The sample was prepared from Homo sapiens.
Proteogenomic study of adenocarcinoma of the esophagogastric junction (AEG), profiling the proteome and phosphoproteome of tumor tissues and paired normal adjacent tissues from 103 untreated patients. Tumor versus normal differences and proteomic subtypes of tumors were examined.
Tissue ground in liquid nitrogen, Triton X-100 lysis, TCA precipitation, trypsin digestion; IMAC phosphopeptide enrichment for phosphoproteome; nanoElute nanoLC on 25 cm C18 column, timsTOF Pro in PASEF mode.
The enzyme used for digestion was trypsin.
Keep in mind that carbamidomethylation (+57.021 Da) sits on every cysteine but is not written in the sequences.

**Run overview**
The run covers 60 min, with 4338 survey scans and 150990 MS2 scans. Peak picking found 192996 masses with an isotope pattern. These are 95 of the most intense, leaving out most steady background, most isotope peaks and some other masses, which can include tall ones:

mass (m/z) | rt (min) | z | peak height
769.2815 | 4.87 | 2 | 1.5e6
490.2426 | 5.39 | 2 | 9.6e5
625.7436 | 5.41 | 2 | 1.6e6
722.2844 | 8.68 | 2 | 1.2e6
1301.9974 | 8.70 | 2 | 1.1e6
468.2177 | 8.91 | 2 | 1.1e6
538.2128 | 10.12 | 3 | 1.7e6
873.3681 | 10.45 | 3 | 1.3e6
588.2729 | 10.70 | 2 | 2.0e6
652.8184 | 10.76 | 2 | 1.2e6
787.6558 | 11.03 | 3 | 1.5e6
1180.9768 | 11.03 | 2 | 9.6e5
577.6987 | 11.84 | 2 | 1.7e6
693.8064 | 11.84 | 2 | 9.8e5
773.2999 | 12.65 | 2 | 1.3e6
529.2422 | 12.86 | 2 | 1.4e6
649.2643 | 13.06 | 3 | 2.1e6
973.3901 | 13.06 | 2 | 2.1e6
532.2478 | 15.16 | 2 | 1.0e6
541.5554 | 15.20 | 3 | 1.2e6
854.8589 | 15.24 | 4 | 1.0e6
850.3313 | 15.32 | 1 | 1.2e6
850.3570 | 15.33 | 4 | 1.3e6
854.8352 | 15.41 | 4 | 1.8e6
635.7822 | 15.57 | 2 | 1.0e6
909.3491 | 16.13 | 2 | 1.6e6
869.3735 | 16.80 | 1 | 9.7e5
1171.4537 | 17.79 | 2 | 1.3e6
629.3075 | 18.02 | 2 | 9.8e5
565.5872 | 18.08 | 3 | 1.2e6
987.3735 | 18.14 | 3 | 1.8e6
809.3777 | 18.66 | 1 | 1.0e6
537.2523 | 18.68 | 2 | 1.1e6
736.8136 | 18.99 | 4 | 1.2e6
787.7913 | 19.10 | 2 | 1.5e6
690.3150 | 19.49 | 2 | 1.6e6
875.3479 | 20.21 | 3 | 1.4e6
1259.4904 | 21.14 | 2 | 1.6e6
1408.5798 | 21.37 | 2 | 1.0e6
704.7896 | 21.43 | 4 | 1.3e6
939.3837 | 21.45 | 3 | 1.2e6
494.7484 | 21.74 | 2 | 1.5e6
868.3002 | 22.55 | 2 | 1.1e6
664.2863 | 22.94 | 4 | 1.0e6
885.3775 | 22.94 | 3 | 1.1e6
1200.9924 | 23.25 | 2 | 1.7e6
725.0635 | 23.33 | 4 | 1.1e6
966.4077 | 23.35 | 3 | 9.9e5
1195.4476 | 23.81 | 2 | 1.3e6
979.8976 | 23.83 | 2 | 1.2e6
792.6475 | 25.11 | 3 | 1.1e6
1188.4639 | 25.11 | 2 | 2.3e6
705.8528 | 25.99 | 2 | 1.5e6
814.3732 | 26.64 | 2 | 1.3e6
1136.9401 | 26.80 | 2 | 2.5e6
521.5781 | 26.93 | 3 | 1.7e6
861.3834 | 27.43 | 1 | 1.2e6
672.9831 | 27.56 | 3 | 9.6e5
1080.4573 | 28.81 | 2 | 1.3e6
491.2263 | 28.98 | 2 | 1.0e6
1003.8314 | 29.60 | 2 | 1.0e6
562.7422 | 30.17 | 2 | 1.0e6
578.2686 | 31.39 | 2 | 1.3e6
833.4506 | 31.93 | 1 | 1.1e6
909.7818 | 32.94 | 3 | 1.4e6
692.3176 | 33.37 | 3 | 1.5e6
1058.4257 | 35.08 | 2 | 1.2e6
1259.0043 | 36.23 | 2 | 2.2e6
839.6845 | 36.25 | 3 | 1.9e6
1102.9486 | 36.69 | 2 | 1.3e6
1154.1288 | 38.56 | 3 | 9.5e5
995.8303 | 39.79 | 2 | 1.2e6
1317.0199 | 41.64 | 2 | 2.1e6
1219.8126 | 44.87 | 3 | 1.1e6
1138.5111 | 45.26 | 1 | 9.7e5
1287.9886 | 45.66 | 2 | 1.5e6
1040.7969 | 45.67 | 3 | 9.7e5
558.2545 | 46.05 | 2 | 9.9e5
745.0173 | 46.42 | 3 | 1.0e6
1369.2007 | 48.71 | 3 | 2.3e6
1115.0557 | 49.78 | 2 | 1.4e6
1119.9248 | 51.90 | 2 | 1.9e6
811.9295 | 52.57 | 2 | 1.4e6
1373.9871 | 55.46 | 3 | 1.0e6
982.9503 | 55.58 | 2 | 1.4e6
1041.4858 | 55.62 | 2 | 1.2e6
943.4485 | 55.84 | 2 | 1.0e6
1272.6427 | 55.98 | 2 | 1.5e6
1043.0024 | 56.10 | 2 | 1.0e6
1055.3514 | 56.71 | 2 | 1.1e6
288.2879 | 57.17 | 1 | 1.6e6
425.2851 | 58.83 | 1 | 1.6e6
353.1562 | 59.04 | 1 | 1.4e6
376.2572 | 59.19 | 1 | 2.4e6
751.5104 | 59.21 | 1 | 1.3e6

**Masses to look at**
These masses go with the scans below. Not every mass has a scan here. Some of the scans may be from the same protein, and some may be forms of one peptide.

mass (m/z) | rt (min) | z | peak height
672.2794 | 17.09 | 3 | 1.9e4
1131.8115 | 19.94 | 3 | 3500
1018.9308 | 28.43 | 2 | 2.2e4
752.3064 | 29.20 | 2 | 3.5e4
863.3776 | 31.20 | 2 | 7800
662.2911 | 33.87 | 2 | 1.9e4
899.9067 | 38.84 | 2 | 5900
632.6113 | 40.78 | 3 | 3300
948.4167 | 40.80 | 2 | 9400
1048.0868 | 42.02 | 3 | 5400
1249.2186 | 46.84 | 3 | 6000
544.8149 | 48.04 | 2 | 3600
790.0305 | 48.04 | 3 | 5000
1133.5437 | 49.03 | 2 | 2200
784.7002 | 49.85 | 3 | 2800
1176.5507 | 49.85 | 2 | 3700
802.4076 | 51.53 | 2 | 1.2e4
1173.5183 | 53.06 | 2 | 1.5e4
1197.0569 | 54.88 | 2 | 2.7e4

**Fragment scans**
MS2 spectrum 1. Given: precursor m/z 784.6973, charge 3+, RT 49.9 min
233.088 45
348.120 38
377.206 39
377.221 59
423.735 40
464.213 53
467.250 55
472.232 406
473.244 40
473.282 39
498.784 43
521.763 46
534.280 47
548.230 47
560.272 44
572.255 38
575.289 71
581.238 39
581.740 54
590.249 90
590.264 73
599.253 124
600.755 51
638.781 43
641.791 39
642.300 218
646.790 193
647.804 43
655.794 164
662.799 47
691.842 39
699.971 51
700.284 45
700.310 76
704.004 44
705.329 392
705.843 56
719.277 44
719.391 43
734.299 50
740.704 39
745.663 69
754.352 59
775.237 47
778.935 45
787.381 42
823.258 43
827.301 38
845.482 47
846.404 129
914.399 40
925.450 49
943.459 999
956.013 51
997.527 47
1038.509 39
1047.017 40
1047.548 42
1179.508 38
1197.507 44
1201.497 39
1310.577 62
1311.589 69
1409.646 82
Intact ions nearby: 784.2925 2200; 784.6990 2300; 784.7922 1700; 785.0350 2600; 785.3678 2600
Peak annotations: 348.120 = b3, 472.232 = y8^2, 521.763 = y9^2, 590.249 = b10-H2O^2, 599.253 = b10^2, 646.790 = b11-H2O^2, 655.794 = b11^2, 705.329 = b12^2, 845.482 = y8-H3PO4, 846.404 = y7, 925.450 = y8-H2O, 943.459 = y8, 997.527 = y18-H3PO4^2, 1197.507 = b10, 1310.577 = b11, 1311.589 = b11+i, 1409.646 = b12
Call: MESMNRPYTSLVPPLS[+79.9663]PQPK
How sure: 0.90
Could also be: nothing close

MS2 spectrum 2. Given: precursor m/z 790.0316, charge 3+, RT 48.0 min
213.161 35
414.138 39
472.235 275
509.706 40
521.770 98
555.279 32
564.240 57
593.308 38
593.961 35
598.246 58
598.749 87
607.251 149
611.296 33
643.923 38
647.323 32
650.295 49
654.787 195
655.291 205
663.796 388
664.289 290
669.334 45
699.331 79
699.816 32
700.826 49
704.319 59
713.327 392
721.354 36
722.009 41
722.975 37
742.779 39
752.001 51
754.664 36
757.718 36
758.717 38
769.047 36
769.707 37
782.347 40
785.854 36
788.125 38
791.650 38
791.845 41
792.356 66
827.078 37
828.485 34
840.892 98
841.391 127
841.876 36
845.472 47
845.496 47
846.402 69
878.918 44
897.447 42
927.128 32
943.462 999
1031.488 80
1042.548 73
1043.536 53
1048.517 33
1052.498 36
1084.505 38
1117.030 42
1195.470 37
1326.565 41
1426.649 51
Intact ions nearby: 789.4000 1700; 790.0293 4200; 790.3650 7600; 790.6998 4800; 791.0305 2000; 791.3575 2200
Peak annotations: 213.161 = internal LV, 472.235 = y8^2, 521.770 = y9^2, 598.246 = b10-H2O^2, 607.251 = b10^2, 654.787 = b11-H2O^2, 655.291 = b11-H2O^2+i, 663.796 = b11^2, 704.319 = b12-H2O^2, 713.327 = b12^2, 845.496 = y8-H3PO4, 846.402 = y7, 943.462 = y8, 1326.565 = b11
Call: MESM[+15.9949]NRPYTSLVPPLS[+79.9663]PQPK
How sure: 0.35
Could also be: M[+15.9949]ESMNRPYTSLVPPLS[+79.9663]PQPK (0.25)

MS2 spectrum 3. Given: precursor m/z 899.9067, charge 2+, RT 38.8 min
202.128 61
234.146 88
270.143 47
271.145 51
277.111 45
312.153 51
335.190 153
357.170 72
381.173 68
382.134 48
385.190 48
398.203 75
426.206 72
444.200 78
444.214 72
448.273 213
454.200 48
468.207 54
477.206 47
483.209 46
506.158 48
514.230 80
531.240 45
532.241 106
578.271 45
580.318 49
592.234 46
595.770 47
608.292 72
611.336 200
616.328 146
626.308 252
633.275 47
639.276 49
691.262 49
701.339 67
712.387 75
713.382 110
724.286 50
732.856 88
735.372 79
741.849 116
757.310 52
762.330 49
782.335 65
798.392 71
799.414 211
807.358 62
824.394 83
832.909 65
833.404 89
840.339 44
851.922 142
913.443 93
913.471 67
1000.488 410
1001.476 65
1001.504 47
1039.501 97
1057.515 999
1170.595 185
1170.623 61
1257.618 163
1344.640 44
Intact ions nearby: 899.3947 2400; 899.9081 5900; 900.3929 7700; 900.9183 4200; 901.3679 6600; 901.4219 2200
Peak annotations: 234.146 = y2, 270.143 = b3-H3PO4, 335.190 = y3, 357.170 = b4-H3PO4, 444.214 = b5-H3PO4, 448.273 = y4, 531.240 = b6-H3PO4, 611.336 = y5, 701.339 = b8-H3PO4, 712.387 = y6, 724.286 = b7-H2O, 799.414 = y7, 913.471 = y8, 1000.488 = y9, 1039.501 = y10-H2O, 1057.515 = y10, 1170.595 = y11, 1257.618 = y12, 1344.640 = y13
Call: SLS[+79.9663]SSSIGSNSTYLTSK
How sure: 0.40
Could also be: S[+79.9663]LSSSSIGSNSTYLTSK (0.30); SLSS[+79.9663]SSIGSNSTYLTSK (0.20)

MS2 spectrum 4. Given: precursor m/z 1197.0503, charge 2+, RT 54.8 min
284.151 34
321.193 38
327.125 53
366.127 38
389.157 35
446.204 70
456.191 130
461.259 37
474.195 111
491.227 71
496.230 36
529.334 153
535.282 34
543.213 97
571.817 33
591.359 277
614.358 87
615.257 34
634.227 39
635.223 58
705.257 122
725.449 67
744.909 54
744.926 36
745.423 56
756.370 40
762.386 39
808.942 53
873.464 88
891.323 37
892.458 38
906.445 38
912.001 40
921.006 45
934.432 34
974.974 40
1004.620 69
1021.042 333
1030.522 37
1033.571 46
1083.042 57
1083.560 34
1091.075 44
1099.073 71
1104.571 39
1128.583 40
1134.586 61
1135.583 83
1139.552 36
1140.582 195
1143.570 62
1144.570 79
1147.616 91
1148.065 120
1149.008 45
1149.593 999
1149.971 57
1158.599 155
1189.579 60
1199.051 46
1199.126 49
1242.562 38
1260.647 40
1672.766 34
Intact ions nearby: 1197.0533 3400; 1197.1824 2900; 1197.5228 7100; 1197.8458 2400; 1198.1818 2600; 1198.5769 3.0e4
Peak annotations: 327.125 = b3, 446.204 = a4, 456.191 = b4-H2O, 474.195 = b4, 529.334 = y5, 634.227 = b5, 705.257 = b6, 725.449 = y7, 892.458 = y8, 1004.620 = y10-H3PO4, 1148.065 = precursor-H3PO4^2
Call: [-17.0265]-QQSFCAKPPPS[+79.9663]PLS[+79.9663]PVPSVVK
How sure: 0.90
Could also be: nothing close

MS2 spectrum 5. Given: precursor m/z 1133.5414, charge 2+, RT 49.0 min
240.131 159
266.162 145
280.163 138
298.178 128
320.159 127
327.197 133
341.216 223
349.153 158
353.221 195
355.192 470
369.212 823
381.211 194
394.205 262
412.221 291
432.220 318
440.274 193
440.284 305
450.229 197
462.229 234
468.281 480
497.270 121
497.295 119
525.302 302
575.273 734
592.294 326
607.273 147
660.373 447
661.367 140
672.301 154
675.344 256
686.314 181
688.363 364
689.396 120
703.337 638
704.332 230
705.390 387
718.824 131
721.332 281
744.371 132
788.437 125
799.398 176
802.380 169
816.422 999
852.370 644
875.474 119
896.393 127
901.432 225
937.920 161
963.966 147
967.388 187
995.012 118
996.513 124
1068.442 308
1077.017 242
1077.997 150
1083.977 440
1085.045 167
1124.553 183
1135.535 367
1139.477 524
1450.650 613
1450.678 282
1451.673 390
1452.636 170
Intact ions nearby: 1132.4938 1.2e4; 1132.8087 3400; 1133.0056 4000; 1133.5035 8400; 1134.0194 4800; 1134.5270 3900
Peak annotations: 280.163 = b3-H2O, 298.178 = b3, 320.159 = internal VGY, 341.216 = a4, 349.153 = internal GYQ, 369.212 = b4, 412.221 = internal PSAVG, 432.220 = y3, 440.284 = a5, 468.281 = b5, 525.302 = b6, 660.373 = a7, 688.363 = b7, 721.332 = y6, 799.398 = b8-NH3, 816.422 = b8, 852.370 = y7, 967.388 = y8, 996.513 = b10-H2O, 1068.442 = y9, 1077.017 = y20^2, 1124.553 = precursor-H2O^2, 1139.477 = y10, 1450.678 = y13, 1451.673 = y13+i
Call: IPSAVGYQPTLATDMGTMQER
How sure: 0.99
Could also be: nothing close

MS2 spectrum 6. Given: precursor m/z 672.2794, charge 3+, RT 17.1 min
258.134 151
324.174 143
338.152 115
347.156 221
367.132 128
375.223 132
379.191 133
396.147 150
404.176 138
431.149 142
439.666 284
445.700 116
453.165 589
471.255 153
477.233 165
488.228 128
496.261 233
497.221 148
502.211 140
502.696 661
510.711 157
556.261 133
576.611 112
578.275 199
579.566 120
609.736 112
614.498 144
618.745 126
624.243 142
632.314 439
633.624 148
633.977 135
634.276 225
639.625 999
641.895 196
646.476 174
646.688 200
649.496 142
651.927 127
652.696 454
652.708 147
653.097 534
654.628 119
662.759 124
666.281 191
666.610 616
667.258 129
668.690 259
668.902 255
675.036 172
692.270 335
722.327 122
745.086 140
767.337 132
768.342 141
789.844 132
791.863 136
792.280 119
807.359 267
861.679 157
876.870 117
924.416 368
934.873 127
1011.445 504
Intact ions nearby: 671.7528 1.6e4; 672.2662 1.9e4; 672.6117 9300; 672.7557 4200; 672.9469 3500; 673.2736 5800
Peak annotations: 347.156 = b6-H3PO4^2, 396.147 = b6^2, 404.176 = b7-H3PO4^2, 453.165 = b7^2, 477.233 = b4-H3PO4, 497.221 = b9-H3PO4^2, 502.696 = b8^2, 578.275 = b5-H3PO4, 618.745 = b10-H2O^2, 632.314 = y5, 639.625 = precursor-H3PO4^3, 666.281 = precursor-H2O^3, 666.610 = precursor-NH3^3, 692.270 = b11^2, 807.359 = b7-H3PO4, 924.416 = y7, 934.873 = b15^2, 1011.445 = y8
Call: RNS[+79.9663]HTDNVSYEHSFNK
How sure: 0.70
Could also be: RNSHT[+79.9663]DNVSYEHSFNK (0.30)

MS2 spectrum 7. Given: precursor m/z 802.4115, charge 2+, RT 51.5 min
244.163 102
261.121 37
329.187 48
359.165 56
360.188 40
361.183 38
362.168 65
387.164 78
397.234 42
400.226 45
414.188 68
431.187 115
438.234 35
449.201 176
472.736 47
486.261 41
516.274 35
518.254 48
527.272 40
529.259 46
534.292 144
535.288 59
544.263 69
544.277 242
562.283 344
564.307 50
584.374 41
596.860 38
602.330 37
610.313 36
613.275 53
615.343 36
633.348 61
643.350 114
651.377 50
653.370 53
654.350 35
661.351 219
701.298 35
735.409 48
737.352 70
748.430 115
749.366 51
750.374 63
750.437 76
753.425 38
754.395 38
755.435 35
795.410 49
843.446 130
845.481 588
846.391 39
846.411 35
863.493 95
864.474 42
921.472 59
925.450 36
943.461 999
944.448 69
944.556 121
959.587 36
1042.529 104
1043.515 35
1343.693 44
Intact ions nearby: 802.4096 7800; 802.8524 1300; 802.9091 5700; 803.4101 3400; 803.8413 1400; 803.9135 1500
Peak annotations: 244.163 = y2, 261.121 = b2, 362.168 = b3, 431.187 = b4-H2O, 449.201 = b4, 534.292 = a5, 544.277 = b5-H2O, 562.283 = b5, 643.350 = b6-H2O, 651.377 = y6-H3PO4, 661.351 = b6, 748.430 = y7-H3PO4, 749.366 = y6, 753.425 = precursor-H3PO4^2, 845.481 = y8-H3PO4, 846.411 = y7, 925.450 = y8-H2O, 943.461 = y8, 944.556 = y9-H3PO4, 1042.529 = y9, 1343.693 = y12
Call: PYTSLVPPLS[+79.9663]PQPK
How sure: 0.99
Could also be: nothing close

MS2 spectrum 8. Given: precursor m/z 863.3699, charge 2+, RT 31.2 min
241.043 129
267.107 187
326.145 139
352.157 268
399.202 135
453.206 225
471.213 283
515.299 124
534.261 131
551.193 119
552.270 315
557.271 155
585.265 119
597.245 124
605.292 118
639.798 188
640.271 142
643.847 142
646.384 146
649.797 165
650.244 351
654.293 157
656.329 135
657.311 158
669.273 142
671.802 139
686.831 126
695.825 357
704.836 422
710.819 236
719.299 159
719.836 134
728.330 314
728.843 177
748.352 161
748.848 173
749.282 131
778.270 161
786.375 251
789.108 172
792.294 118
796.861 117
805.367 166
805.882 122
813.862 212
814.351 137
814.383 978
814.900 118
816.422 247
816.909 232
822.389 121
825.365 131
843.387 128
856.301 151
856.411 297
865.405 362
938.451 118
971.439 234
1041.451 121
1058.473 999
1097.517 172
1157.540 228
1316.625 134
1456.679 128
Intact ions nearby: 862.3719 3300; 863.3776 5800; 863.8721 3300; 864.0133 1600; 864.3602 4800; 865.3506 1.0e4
Peak annotations: 453.206 = internal EVHS, 471.213 = b6-H3PO4, 551.193 = b6-H2O, 557.271 = y5, 649.797 = y13-NH3^2, 650.244 = b7-H2O, 656.329 = y6, 657.311 = b8-H3PO4, 704.836 = b15-H3PO4^2, 728.330 = y15-H3PO4^2, 748.352 = b16-H3PO4^2, 748.848 = b16-H3PO4^2+i, 814.383 = precursor-H3PO4^2, 843.387 = b10-H3PO4, 856.411 = y8, 971.439 = y9, 1041.451 = y10-NH3, 1058.473 = y10, 1157.540 = y11
Call: TAS[+79.9663]AGTVSDAEVHSISN
How sure: 0.75
Could also be: T[+79.9663]ASAGTVSDAEVHSISN (0.20)

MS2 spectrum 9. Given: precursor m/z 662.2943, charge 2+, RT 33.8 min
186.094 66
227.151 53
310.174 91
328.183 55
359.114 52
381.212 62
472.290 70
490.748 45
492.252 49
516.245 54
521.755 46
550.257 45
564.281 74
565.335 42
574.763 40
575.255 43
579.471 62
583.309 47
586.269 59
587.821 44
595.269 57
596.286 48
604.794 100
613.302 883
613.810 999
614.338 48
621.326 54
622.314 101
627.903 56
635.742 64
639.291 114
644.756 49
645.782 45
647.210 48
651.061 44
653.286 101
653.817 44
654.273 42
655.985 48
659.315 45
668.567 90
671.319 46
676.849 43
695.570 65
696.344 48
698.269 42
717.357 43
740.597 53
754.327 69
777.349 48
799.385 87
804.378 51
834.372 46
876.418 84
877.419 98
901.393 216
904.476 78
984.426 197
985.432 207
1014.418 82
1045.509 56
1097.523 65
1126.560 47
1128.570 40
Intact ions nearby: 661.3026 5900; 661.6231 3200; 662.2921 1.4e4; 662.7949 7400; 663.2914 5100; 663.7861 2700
Peak annotations: 310.174 = y2, 381.212 = y3, 472.290 = b4-H3PO4, 492.252 = y4-H2O, 613.302 = precursor-H3PO4^2, 639.291 = y5, 653.286 = precursor-H2O^2, 754.327 = y6, 901.393 = y7, 984.426 = y8-H3PO4, 985.432 = y8-H3PO4+i, 1014.418 = b8, 1097.523 = y9-H3PO4
Call: KLT[+79.9663]FDEEAYK
How sure: 0.99
Could also be: nothing close

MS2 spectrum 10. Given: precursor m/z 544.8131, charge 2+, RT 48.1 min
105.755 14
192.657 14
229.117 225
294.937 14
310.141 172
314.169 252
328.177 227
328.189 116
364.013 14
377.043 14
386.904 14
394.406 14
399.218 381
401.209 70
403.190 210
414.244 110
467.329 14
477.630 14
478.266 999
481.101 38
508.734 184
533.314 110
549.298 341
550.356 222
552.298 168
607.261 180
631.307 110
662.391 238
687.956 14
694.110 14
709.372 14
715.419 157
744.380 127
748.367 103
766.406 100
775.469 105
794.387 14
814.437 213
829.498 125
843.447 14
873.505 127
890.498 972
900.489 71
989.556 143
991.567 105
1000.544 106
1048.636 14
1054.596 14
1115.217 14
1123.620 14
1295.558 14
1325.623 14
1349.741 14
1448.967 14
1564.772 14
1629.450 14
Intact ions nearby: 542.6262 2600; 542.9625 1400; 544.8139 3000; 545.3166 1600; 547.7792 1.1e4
Peak annotations: 229.117 = internal DL, 314.169 = b3, 328.189 = internal VDL, 478.266 = y4, 549.298 = y5, 662.391 = y6, 775.469 = y7, 890.498 = y8, 989.556 = y9
Call: VVDLLAPYAK
How sure: 0.95
Could also be: nothing close

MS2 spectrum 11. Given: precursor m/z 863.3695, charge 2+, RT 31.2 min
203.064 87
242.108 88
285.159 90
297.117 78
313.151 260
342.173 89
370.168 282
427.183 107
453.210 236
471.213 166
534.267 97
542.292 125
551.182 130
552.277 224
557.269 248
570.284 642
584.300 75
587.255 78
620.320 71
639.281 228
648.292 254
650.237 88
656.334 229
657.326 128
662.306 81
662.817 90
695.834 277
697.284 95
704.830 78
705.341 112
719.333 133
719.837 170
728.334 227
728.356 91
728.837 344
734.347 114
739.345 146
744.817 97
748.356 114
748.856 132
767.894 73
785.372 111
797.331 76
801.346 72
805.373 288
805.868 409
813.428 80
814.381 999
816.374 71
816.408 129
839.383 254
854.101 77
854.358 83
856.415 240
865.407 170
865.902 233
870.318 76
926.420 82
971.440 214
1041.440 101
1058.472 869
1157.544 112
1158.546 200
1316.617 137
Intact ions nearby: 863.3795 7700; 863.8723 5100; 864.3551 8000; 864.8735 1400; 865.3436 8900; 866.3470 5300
Peak annotations: 203.064 = y2-NH3, 313.151 = b4-H3PO4, 370.168 = b5-H3PO4, 453.210 = internal EVHS, 471.213 = b6-H3PO4, 551.182 = b6-H2O, 557.269 = y5, 570.284 = b7-H3PO4, 648.292 = b14-H3PO4^2, 656.334 = y6, 657.326 = b8-H3PO4, 697.284 = b14^2, 704.830 = b15-H3PO4^2, 728.334 = y15-H3PO4^2, 728.837 = y15-H3PO4^2+i, 744.817 = b15-H2O^2, 748.356 = b16-H3PO4^2, 748.856 = b16-H3PO4^2+i, 785.372 = y7, 797.331 = b16^2, 814.381 = precursor-H3PO4^2, 839.383 = y8-NH3, 854.358 = precursor-H2O^2, 856.415 = y8, 870.318 = b9, 971.440 = y9, 1041.440 = y10-NH3, 1058.472 = y10, 1157.544 = y11
Call: TAS[+79.9663]AGTVSDAEVHSISN
How sure: 0.75
Could also be: T[+79.9663]ASAGTVSDAEVHSISN (0.20)

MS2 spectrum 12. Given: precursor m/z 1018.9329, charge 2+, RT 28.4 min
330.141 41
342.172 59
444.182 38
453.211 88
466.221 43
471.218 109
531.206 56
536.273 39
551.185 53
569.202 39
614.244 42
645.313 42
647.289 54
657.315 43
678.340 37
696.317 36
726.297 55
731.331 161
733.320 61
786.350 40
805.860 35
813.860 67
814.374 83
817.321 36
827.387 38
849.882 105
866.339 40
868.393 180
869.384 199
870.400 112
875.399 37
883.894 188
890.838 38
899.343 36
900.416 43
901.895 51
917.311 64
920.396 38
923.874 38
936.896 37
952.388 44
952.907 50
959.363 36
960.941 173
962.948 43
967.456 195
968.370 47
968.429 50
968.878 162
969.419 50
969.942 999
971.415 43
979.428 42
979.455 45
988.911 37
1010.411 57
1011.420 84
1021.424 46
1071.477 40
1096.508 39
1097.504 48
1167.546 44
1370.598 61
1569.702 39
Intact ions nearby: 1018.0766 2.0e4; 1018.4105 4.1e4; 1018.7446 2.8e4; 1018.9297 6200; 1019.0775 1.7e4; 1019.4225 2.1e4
Peak annotations: 330.141 = y3, 444.182 = y4, 453.211 = internal EVHS, 471.218 = b6-H3PO4, 531.206 = y5, 551.185 = b6-H2O, 569.202 = b6, 657.315 = b8-H3PO4, 731.331 = y7, 813.860 = y16^2, 868.393 = y8, 883.894 = y18-H3PO4^2, 923.874 = y18-H2O^2, 967.456 = y9, 969.942 = precursor-H3PO4^2, 1010.411 = precursor-NH3^2, 1071.477 = b12-H3PO4, 1096.508 = y10, 1097.504 = y10+i, 1167.546 = y11, 1569.702 = y15
Call: TAS[+79.9663]AGTVSDAEVHSISNSSH
How sure: 0.85
Could also be: T[+79.9663]ASAGTVSDAEVHSISNSSH (0.10); TASAGT[+79.9663]VSDAEVHSISNSSH (0.05)

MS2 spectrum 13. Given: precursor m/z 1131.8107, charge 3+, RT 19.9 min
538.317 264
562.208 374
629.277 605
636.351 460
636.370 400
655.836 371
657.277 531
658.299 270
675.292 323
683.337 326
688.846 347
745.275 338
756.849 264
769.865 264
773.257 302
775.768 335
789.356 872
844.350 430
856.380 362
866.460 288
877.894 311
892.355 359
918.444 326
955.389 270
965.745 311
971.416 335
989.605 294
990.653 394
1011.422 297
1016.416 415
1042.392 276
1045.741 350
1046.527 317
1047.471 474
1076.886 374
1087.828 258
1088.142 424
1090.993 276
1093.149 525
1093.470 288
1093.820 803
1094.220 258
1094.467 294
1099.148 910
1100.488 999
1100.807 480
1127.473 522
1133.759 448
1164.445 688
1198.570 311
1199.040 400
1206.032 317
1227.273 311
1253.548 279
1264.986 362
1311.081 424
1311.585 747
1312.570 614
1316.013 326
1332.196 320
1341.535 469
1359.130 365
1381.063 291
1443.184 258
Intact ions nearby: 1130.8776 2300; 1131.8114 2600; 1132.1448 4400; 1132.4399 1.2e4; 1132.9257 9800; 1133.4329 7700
Peak annotations: 562.208 = b7-H3PO4, 636.351 = y6, 655.836 = y13^2, 675.292 = b8-H3PO4, 745.275 = a8, 756.849 = y15^2, 773.257 = b8, 877.894 = y17^2, 892.355 = b18-H3PO4^2, 1042.392 = b20^2, 1076.886 = b21-H2O^2, 1099.148 = precursor-H3PO4^3, 1253.548 = y24-H2O^2, 1264.986 = b25^2, 1311.081 = y25^2, 1311.585 = y25^2+i, 1359.130 = y26-NH3^2
Call: S[+79.9663]GSSSSSIPESQSNHSNQSDSGVSDTQPAGHVR
How sure: 0.35
Could also be: SGSSSS[+79.9663]SIPESQSNHSNQSDSGVSDTQPAGHVR (0.05); SGSSS[+79.9663]SSIPESQSNHSNQSDSGVSDTQPAGHVR (0.05)

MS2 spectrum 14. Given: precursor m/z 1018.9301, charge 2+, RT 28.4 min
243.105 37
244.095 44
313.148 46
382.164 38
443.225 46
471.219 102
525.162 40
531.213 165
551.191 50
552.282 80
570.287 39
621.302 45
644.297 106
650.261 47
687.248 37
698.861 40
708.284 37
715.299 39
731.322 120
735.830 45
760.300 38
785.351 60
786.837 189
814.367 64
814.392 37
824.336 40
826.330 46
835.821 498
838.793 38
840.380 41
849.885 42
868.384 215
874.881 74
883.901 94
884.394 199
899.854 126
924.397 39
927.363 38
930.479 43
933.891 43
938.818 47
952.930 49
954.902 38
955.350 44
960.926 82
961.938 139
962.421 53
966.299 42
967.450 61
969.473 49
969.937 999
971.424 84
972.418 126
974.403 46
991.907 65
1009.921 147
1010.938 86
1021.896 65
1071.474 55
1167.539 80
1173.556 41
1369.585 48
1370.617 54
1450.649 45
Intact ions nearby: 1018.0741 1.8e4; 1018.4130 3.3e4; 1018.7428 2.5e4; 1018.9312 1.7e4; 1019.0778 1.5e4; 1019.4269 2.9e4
Peak annotations: 243.105 = y2, 313.148 = b4-H3PO4, 471.219 = b6-H3PO4, 531.213 = y5, 551.191 = b6-H2O, 570.287 = b7-H3PO4, 644.297 = y6, 650.261 = b7-H2O, 731.322 = y7, 785.351 = y15^2, 840.380 = y17-H2O^2, 868.384 = y8, 883.901 = y18-H3PO4^2, 884.394 = y18-H3PO4^2+i, 967.450 = y9, 969.937 = precursor-H3PO4^2, 972.418 = b11-H3PO4, 1009.921 = precursor-H2O^2, 1071.474 = b12-H3PO4, 1167.539 = y11, 1369.585 = y13, 1450.649 = y14-H2O
Call: TAS[+79.9663]AGTVSDAEVHSISNSSH
How sure: 0.40
Could also be: T[+79.9663]ASAGTVSDAEVHSISNSSH (0.30); TASAGT[+79.9663]VSDAEVHSISNSSH (0.30)

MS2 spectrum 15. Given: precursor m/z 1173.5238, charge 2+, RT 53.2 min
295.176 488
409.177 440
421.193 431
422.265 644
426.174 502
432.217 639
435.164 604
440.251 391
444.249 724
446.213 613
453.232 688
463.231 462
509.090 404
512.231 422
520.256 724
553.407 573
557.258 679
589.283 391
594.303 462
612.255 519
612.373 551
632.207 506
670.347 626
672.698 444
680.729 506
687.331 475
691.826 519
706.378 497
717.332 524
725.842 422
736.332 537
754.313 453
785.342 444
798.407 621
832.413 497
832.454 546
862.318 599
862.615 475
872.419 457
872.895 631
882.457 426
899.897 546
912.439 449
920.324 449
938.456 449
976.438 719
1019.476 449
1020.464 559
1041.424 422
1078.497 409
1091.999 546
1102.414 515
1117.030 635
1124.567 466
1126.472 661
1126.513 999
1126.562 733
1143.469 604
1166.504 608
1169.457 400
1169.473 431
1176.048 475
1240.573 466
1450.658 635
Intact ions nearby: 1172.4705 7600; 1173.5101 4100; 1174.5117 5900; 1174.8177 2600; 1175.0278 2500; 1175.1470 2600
Peak annotations: 432.217 = y3, 670.347 = b7-H3PO4, 717.332 = y13-NH3^2, 725.842 = y13^2, 798.407 = b8-H3PO4, 899.897 = y16^2, 976.438 = y18-NH3^2, 1019.476 = y19-H3PO4^2, 1450.658 = y13
Call: IPS[+79.9663]AVGYQPTLATDMGTMQER
How sure: 0.80
Could also be: nothing close

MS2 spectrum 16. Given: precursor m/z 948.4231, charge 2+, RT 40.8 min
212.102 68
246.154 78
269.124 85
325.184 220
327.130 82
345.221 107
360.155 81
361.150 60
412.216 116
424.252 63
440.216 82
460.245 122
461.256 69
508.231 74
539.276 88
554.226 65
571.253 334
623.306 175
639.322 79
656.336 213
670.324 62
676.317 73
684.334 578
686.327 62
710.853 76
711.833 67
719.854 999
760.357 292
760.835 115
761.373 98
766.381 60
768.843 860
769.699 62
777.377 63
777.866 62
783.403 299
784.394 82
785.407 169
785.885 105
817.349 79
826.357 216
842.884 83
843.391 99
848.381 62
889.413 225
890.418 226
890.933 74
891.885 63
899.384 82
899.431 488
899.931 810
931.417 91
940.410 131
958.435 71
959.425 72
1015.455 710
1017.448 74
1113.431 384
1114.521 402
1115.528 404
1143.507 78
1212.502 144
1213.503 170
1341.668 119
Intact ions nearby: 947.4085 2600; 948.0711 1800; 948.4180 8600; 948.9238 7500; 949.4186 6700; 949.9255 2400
Peak annotations: 212.102 = internal PN, 246.154 = y2, 325.184 = internal PNI, 327.130 = internal DPN, 345.221 = y3, 360.155 = b3, 424.252 = internal PNIV, 460.245 = y4, 508.231 = y9-H3PO4^2, 554.226 = b5-NH3, 571.253 = b5, 623.306 = y5, 656.336 = a6, 684.334 = b6, 719.854 = y13-H3PO4^2, 766.381 = b7-NH3, 768.843 = y13^2, 777.377 = y14-H3PO4^2, 783.403 = b7, 826.357 = y14^2, 842.884 = y15-H3PO4^2, 843.391 = y15-H3PO4^2+i, 889.413 = y7, 890.418 = y7+i, 891.885 = y15^2, 899.431 = precursor-H3PO4^2, 899.931 = precursor-H3PO4^2+i, 958.435 = y8-H3PO4, 1015.455 = y9-H3PO4, 1113.431 = y9, 1114.521 = y10-H3PO4, 1115.528 = y10-H3PO4+i, 1212.502 = y10, 1213.503 = y10+i, 1341.668 = y12-H3PO4
Call: IMDPNIVGS[+79.9663]EHYDVAR
How sure: 0.99
Could also be: nothing close

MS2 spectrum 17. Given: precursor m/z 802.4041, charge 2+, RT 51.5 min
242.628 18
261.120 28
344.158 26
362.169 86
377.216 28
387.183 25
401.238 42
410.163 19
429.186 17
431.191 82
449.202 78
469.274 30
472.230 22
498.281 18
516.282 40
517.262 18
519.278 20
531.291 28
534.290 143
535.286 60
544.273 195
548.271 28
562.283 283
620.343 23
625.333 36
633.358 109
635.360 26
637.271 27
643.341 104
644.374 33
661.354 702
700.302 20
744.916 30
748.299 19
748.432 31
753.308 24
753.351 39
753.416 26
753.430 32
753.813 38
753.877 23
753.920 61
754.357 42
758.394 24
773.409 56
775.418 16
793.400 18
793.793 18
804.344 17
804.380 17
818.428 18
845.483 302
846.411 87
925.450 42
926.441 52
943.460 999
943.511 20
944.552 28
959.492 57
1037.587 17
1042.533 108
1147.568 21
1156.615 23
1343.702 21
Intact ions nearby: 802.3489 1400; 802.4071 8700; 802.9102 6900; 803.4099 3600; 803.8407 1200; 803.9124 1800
Same precursor as scan 7 and at about the same time. Shared peaks include that scan's b3, b4, b5, b6, y7, y8, y9 and y12.
Peak annotations: 261.120 = b2, 344.158 = b3-H2O, 362.169 = b3, 401.238 = internal TSLV, 431.191 = b4-H2O, 449.202 = b4, 469.274 = y4, 472.230 = y8^2, 534.290 = a5, 544.273 = b5-H2O, 562.283 = b5, 633.358 = a6, 643.341 = b6-H2O, 661.354 = b6, 700.302 = internal PPLS[+79.9663]PQ, 748.432 = y7-H3PO4, 753.416 = precursor-H3PO4^2, 753.877 = y13^2, 758.394 = b7, 793.400 = precursor-H2O^2, 845.483 = y8-H3PO4, 846.411 = y7, 925.450 = y8-H2O, 926.441 = y8-NH3, 943.460 = y8, 944.552 = y9-H3PO4, 1037.587 = b10-H3PO4, 1042.533 = y9, 1343.702 = y12
Call: PYTSLVPPLS[+79.9663]PQPK
How sure: 0.99
Could also be: nothing close

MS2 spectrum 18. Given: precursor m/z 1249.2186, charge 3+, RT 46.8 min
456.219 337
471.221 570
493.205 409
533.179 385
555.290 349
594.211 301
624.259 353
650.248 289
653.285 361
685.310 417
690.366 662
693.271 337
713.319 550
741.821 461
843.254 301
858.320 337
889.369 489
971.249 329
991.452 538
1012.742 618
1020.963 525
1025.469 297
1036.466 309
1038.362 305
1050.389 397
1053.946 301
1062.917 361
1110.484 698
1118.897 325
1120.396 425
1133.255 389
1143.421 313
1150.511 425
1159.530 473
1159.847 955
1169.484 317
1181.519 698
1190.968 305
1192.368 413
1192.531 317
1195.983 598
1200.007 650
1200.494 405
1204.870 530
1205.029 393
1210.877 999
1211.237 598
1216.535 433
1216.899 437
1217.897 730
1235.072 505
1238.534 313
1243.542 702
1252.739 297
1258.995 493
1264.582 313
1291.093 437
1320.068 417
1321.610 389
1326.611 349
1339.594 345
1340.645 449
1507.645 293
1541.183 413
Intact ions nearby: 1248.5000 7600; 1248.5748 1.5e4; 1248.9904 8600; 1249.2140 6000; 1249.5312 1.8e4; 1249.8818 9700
Peak annotations: 471.221 = b6-H3PO4, 650.248 = b7-H2O, 690.366 = y6, 889.369 = b18-NH3^2, 1110.484 = y10, 1169.484 = b12, 1181.519 = y11, 1216.535 = precursor-H3PO4^3, 1238.534 = b25-H2O^2, 1243.542 = precursor-NH3^3, 1321.610 = y13-H2O, 1339.594 = y13
Call: T[+79.9663]ASAGTVSDAEVHSISNSSHSSITSAASSMDSLDIDK
How sure: 0.20
Could also be: TAS[+79.9663]AGTVSDAEVHSISNSSHSSITSAASSMDSLDIDK (0.15); TASAGT[+79.9663]VSDAEVHSISNSSHSSITSAASSMDSLDIDK (0.10)

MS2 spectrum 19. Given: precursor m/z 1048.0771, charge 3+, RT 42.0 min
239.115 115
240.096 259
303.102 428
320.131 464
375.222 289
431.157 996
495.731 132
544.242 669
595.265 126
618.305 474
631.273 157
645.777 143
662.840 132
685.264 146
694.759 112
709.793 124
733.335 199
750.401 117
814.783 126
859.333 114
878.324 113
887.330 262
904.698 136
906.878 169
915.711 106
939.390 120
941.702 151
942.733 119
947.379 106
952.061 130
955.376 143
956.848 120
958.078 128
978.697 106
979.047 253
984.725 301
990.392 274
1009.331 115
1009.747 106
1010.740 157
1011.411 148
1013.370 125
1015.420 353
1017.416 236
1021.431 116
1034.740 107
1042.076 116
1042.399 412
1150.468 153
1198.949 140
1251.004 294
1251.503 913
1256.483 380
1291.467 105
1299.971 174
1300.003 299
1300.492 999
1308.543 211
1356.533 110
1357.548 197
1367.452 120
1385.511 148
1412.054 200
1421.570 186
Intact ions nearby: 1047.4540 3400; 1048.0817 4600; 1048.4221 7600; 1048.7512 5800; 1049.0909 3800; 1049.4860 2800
Peak annotations: 303.102 = b2, 375.222 = y3, 431.157 = b3, 495.731 = y8^2, 544.242 = b4, 618.305 = y5, 631.273 = b5, 685.264 = y11-H2O^2, 709.793 = y12-H3PO4^2, 733.335 = y6, 814.783 = y13-NH3^2, 878.324 = y15-H2O^2, 887.330 = y15^2, 906.878 = y16-H3PO4^2, 947.379 = y24^3, 990.392 = y25^3, 1013.370 = y17^2, 1015.420 = precursor-H3PO4^3, 1042.076 = precursor-H2O^3, 1042.399 = precursor-NH3^3, 1198.949 = y20^2, 1251.004 = y22-H3PO4^2, 1256.483 = y21^2, 1291.467 = y22-NH3^2, 1300.003 = y22^2, 1356.533 = y23^2, 1412.054 = y24-NH3^2
Call: [+42.0106]-MEQLSDEEIDHGAEEDS[+79.9663]DKEDQDLDK
How sure: 0.99
Could also be: nothing close

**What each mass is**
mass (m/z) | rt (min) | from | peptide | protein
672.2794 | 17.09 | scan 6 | RNS[+79.9663]HTDNVSYEHSFNK (site uncertain) | ADGRG6
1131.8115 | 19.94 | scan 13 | S[+79.9663]GSSSSSIPESQSNHSNQSDSGVSDTQPAGHVR (only a guess) | RAPH1, if the peptide is right
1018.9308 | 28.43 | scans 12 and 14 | TAS[+79.9663]AGTVSDAEVHSISNSSH (site uncertain) | RAPH1
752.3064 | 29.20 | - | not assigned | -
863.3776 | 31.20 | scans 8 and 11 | TAS[+79.9663]AGTVSDAEVHSISN (site uncertain) | RAPH1
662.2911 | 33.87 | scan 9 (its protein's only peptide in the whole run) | KLT[+79.9663]FDEEAYK | HTATIP2 (rests on one peptide)
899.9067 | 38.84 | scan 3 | SLS[+79.9663]SSSIGSNSTYLTSK (site uncertain) | ADGRG6
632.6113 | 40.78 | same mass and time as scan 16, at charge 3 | IMDPNIVGS[+79.9663]EHYDVAR | ATP5F1B
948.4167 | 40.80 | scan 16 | IMDPNIVGS[+79.9663]EHYDVAR | ATP5F1B
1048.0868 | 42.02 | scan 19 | [+42.0106]-MEQLSDEEIDHGAEEDS[+79.9663]DKEDQDLDK | RAPH1
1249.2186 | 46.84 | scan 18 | T[+79.9663]ASAGTVSDAEVHSISNSSHSSITSAASSMDSLDIDK (only a guess) | RAPH1, if the peptide is right
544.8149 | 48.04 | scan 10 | VVDLLAPYAK | ATP5F1B
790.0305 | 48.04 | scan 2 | MESM[+15.9949]NRPYTSLVPPLS[+79.9663]PQPK (only a guess) | RAPH1, if the peptide is right
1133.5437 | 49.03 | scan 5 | IPSAVGYQPTLATDMGTMQER | ATP5F1B
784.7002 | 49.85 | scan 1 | MESMNRPYTSLVPPLS[+79.9663]PQPK | RAPH1
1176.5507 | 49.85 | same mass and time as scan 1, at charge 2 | MESMNRPYTSLVPPLS[+79.9663]PQPK | RAPH1
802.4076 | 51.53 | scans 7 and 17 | PYTSLVPPLS[+79.9663]PQPK | RAPH1
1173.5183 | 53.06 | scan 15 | IPS[+79.9663]AVGYQPTLATDMGTMQER (uncertain) | ATP5F1B, if the peptide is right
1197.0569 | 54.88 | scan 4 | [-17.0265]-QQSFCAKPPPS[+79.9663]PLS[+79.9663]PVPSVVK | RAPH1

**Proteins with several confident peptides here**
- Scans 1, 4, 7, 8, 11, 12, 14, 17 and 19: 6 peptides of Ras-associated and pleckstrin homology domains-containing protein 1 (RAPH1, Q70E73). These scans cover residues 1-26, 190-209, 595-614 and 843-863 of its 1250 residues. Scans 2, 13 and 18 may belong here too.
- Scans 3 and 6: 2 peptides of Adhesion G-protein coupled receptor G6 (ADGRG6, Q86SQ4). These scans cover residues 1160-1176 and 1187-1202 of its 1221 residues.
- Scans 5, 10 and 16: 3 peptides of ATP synthase F(1) complex subunit beta, mitochondrial (ATP5F1B, P06576). These scans cover residues 189-198, 325-345 and 407-422 of its 529 residues. Scan 15 may belong here too.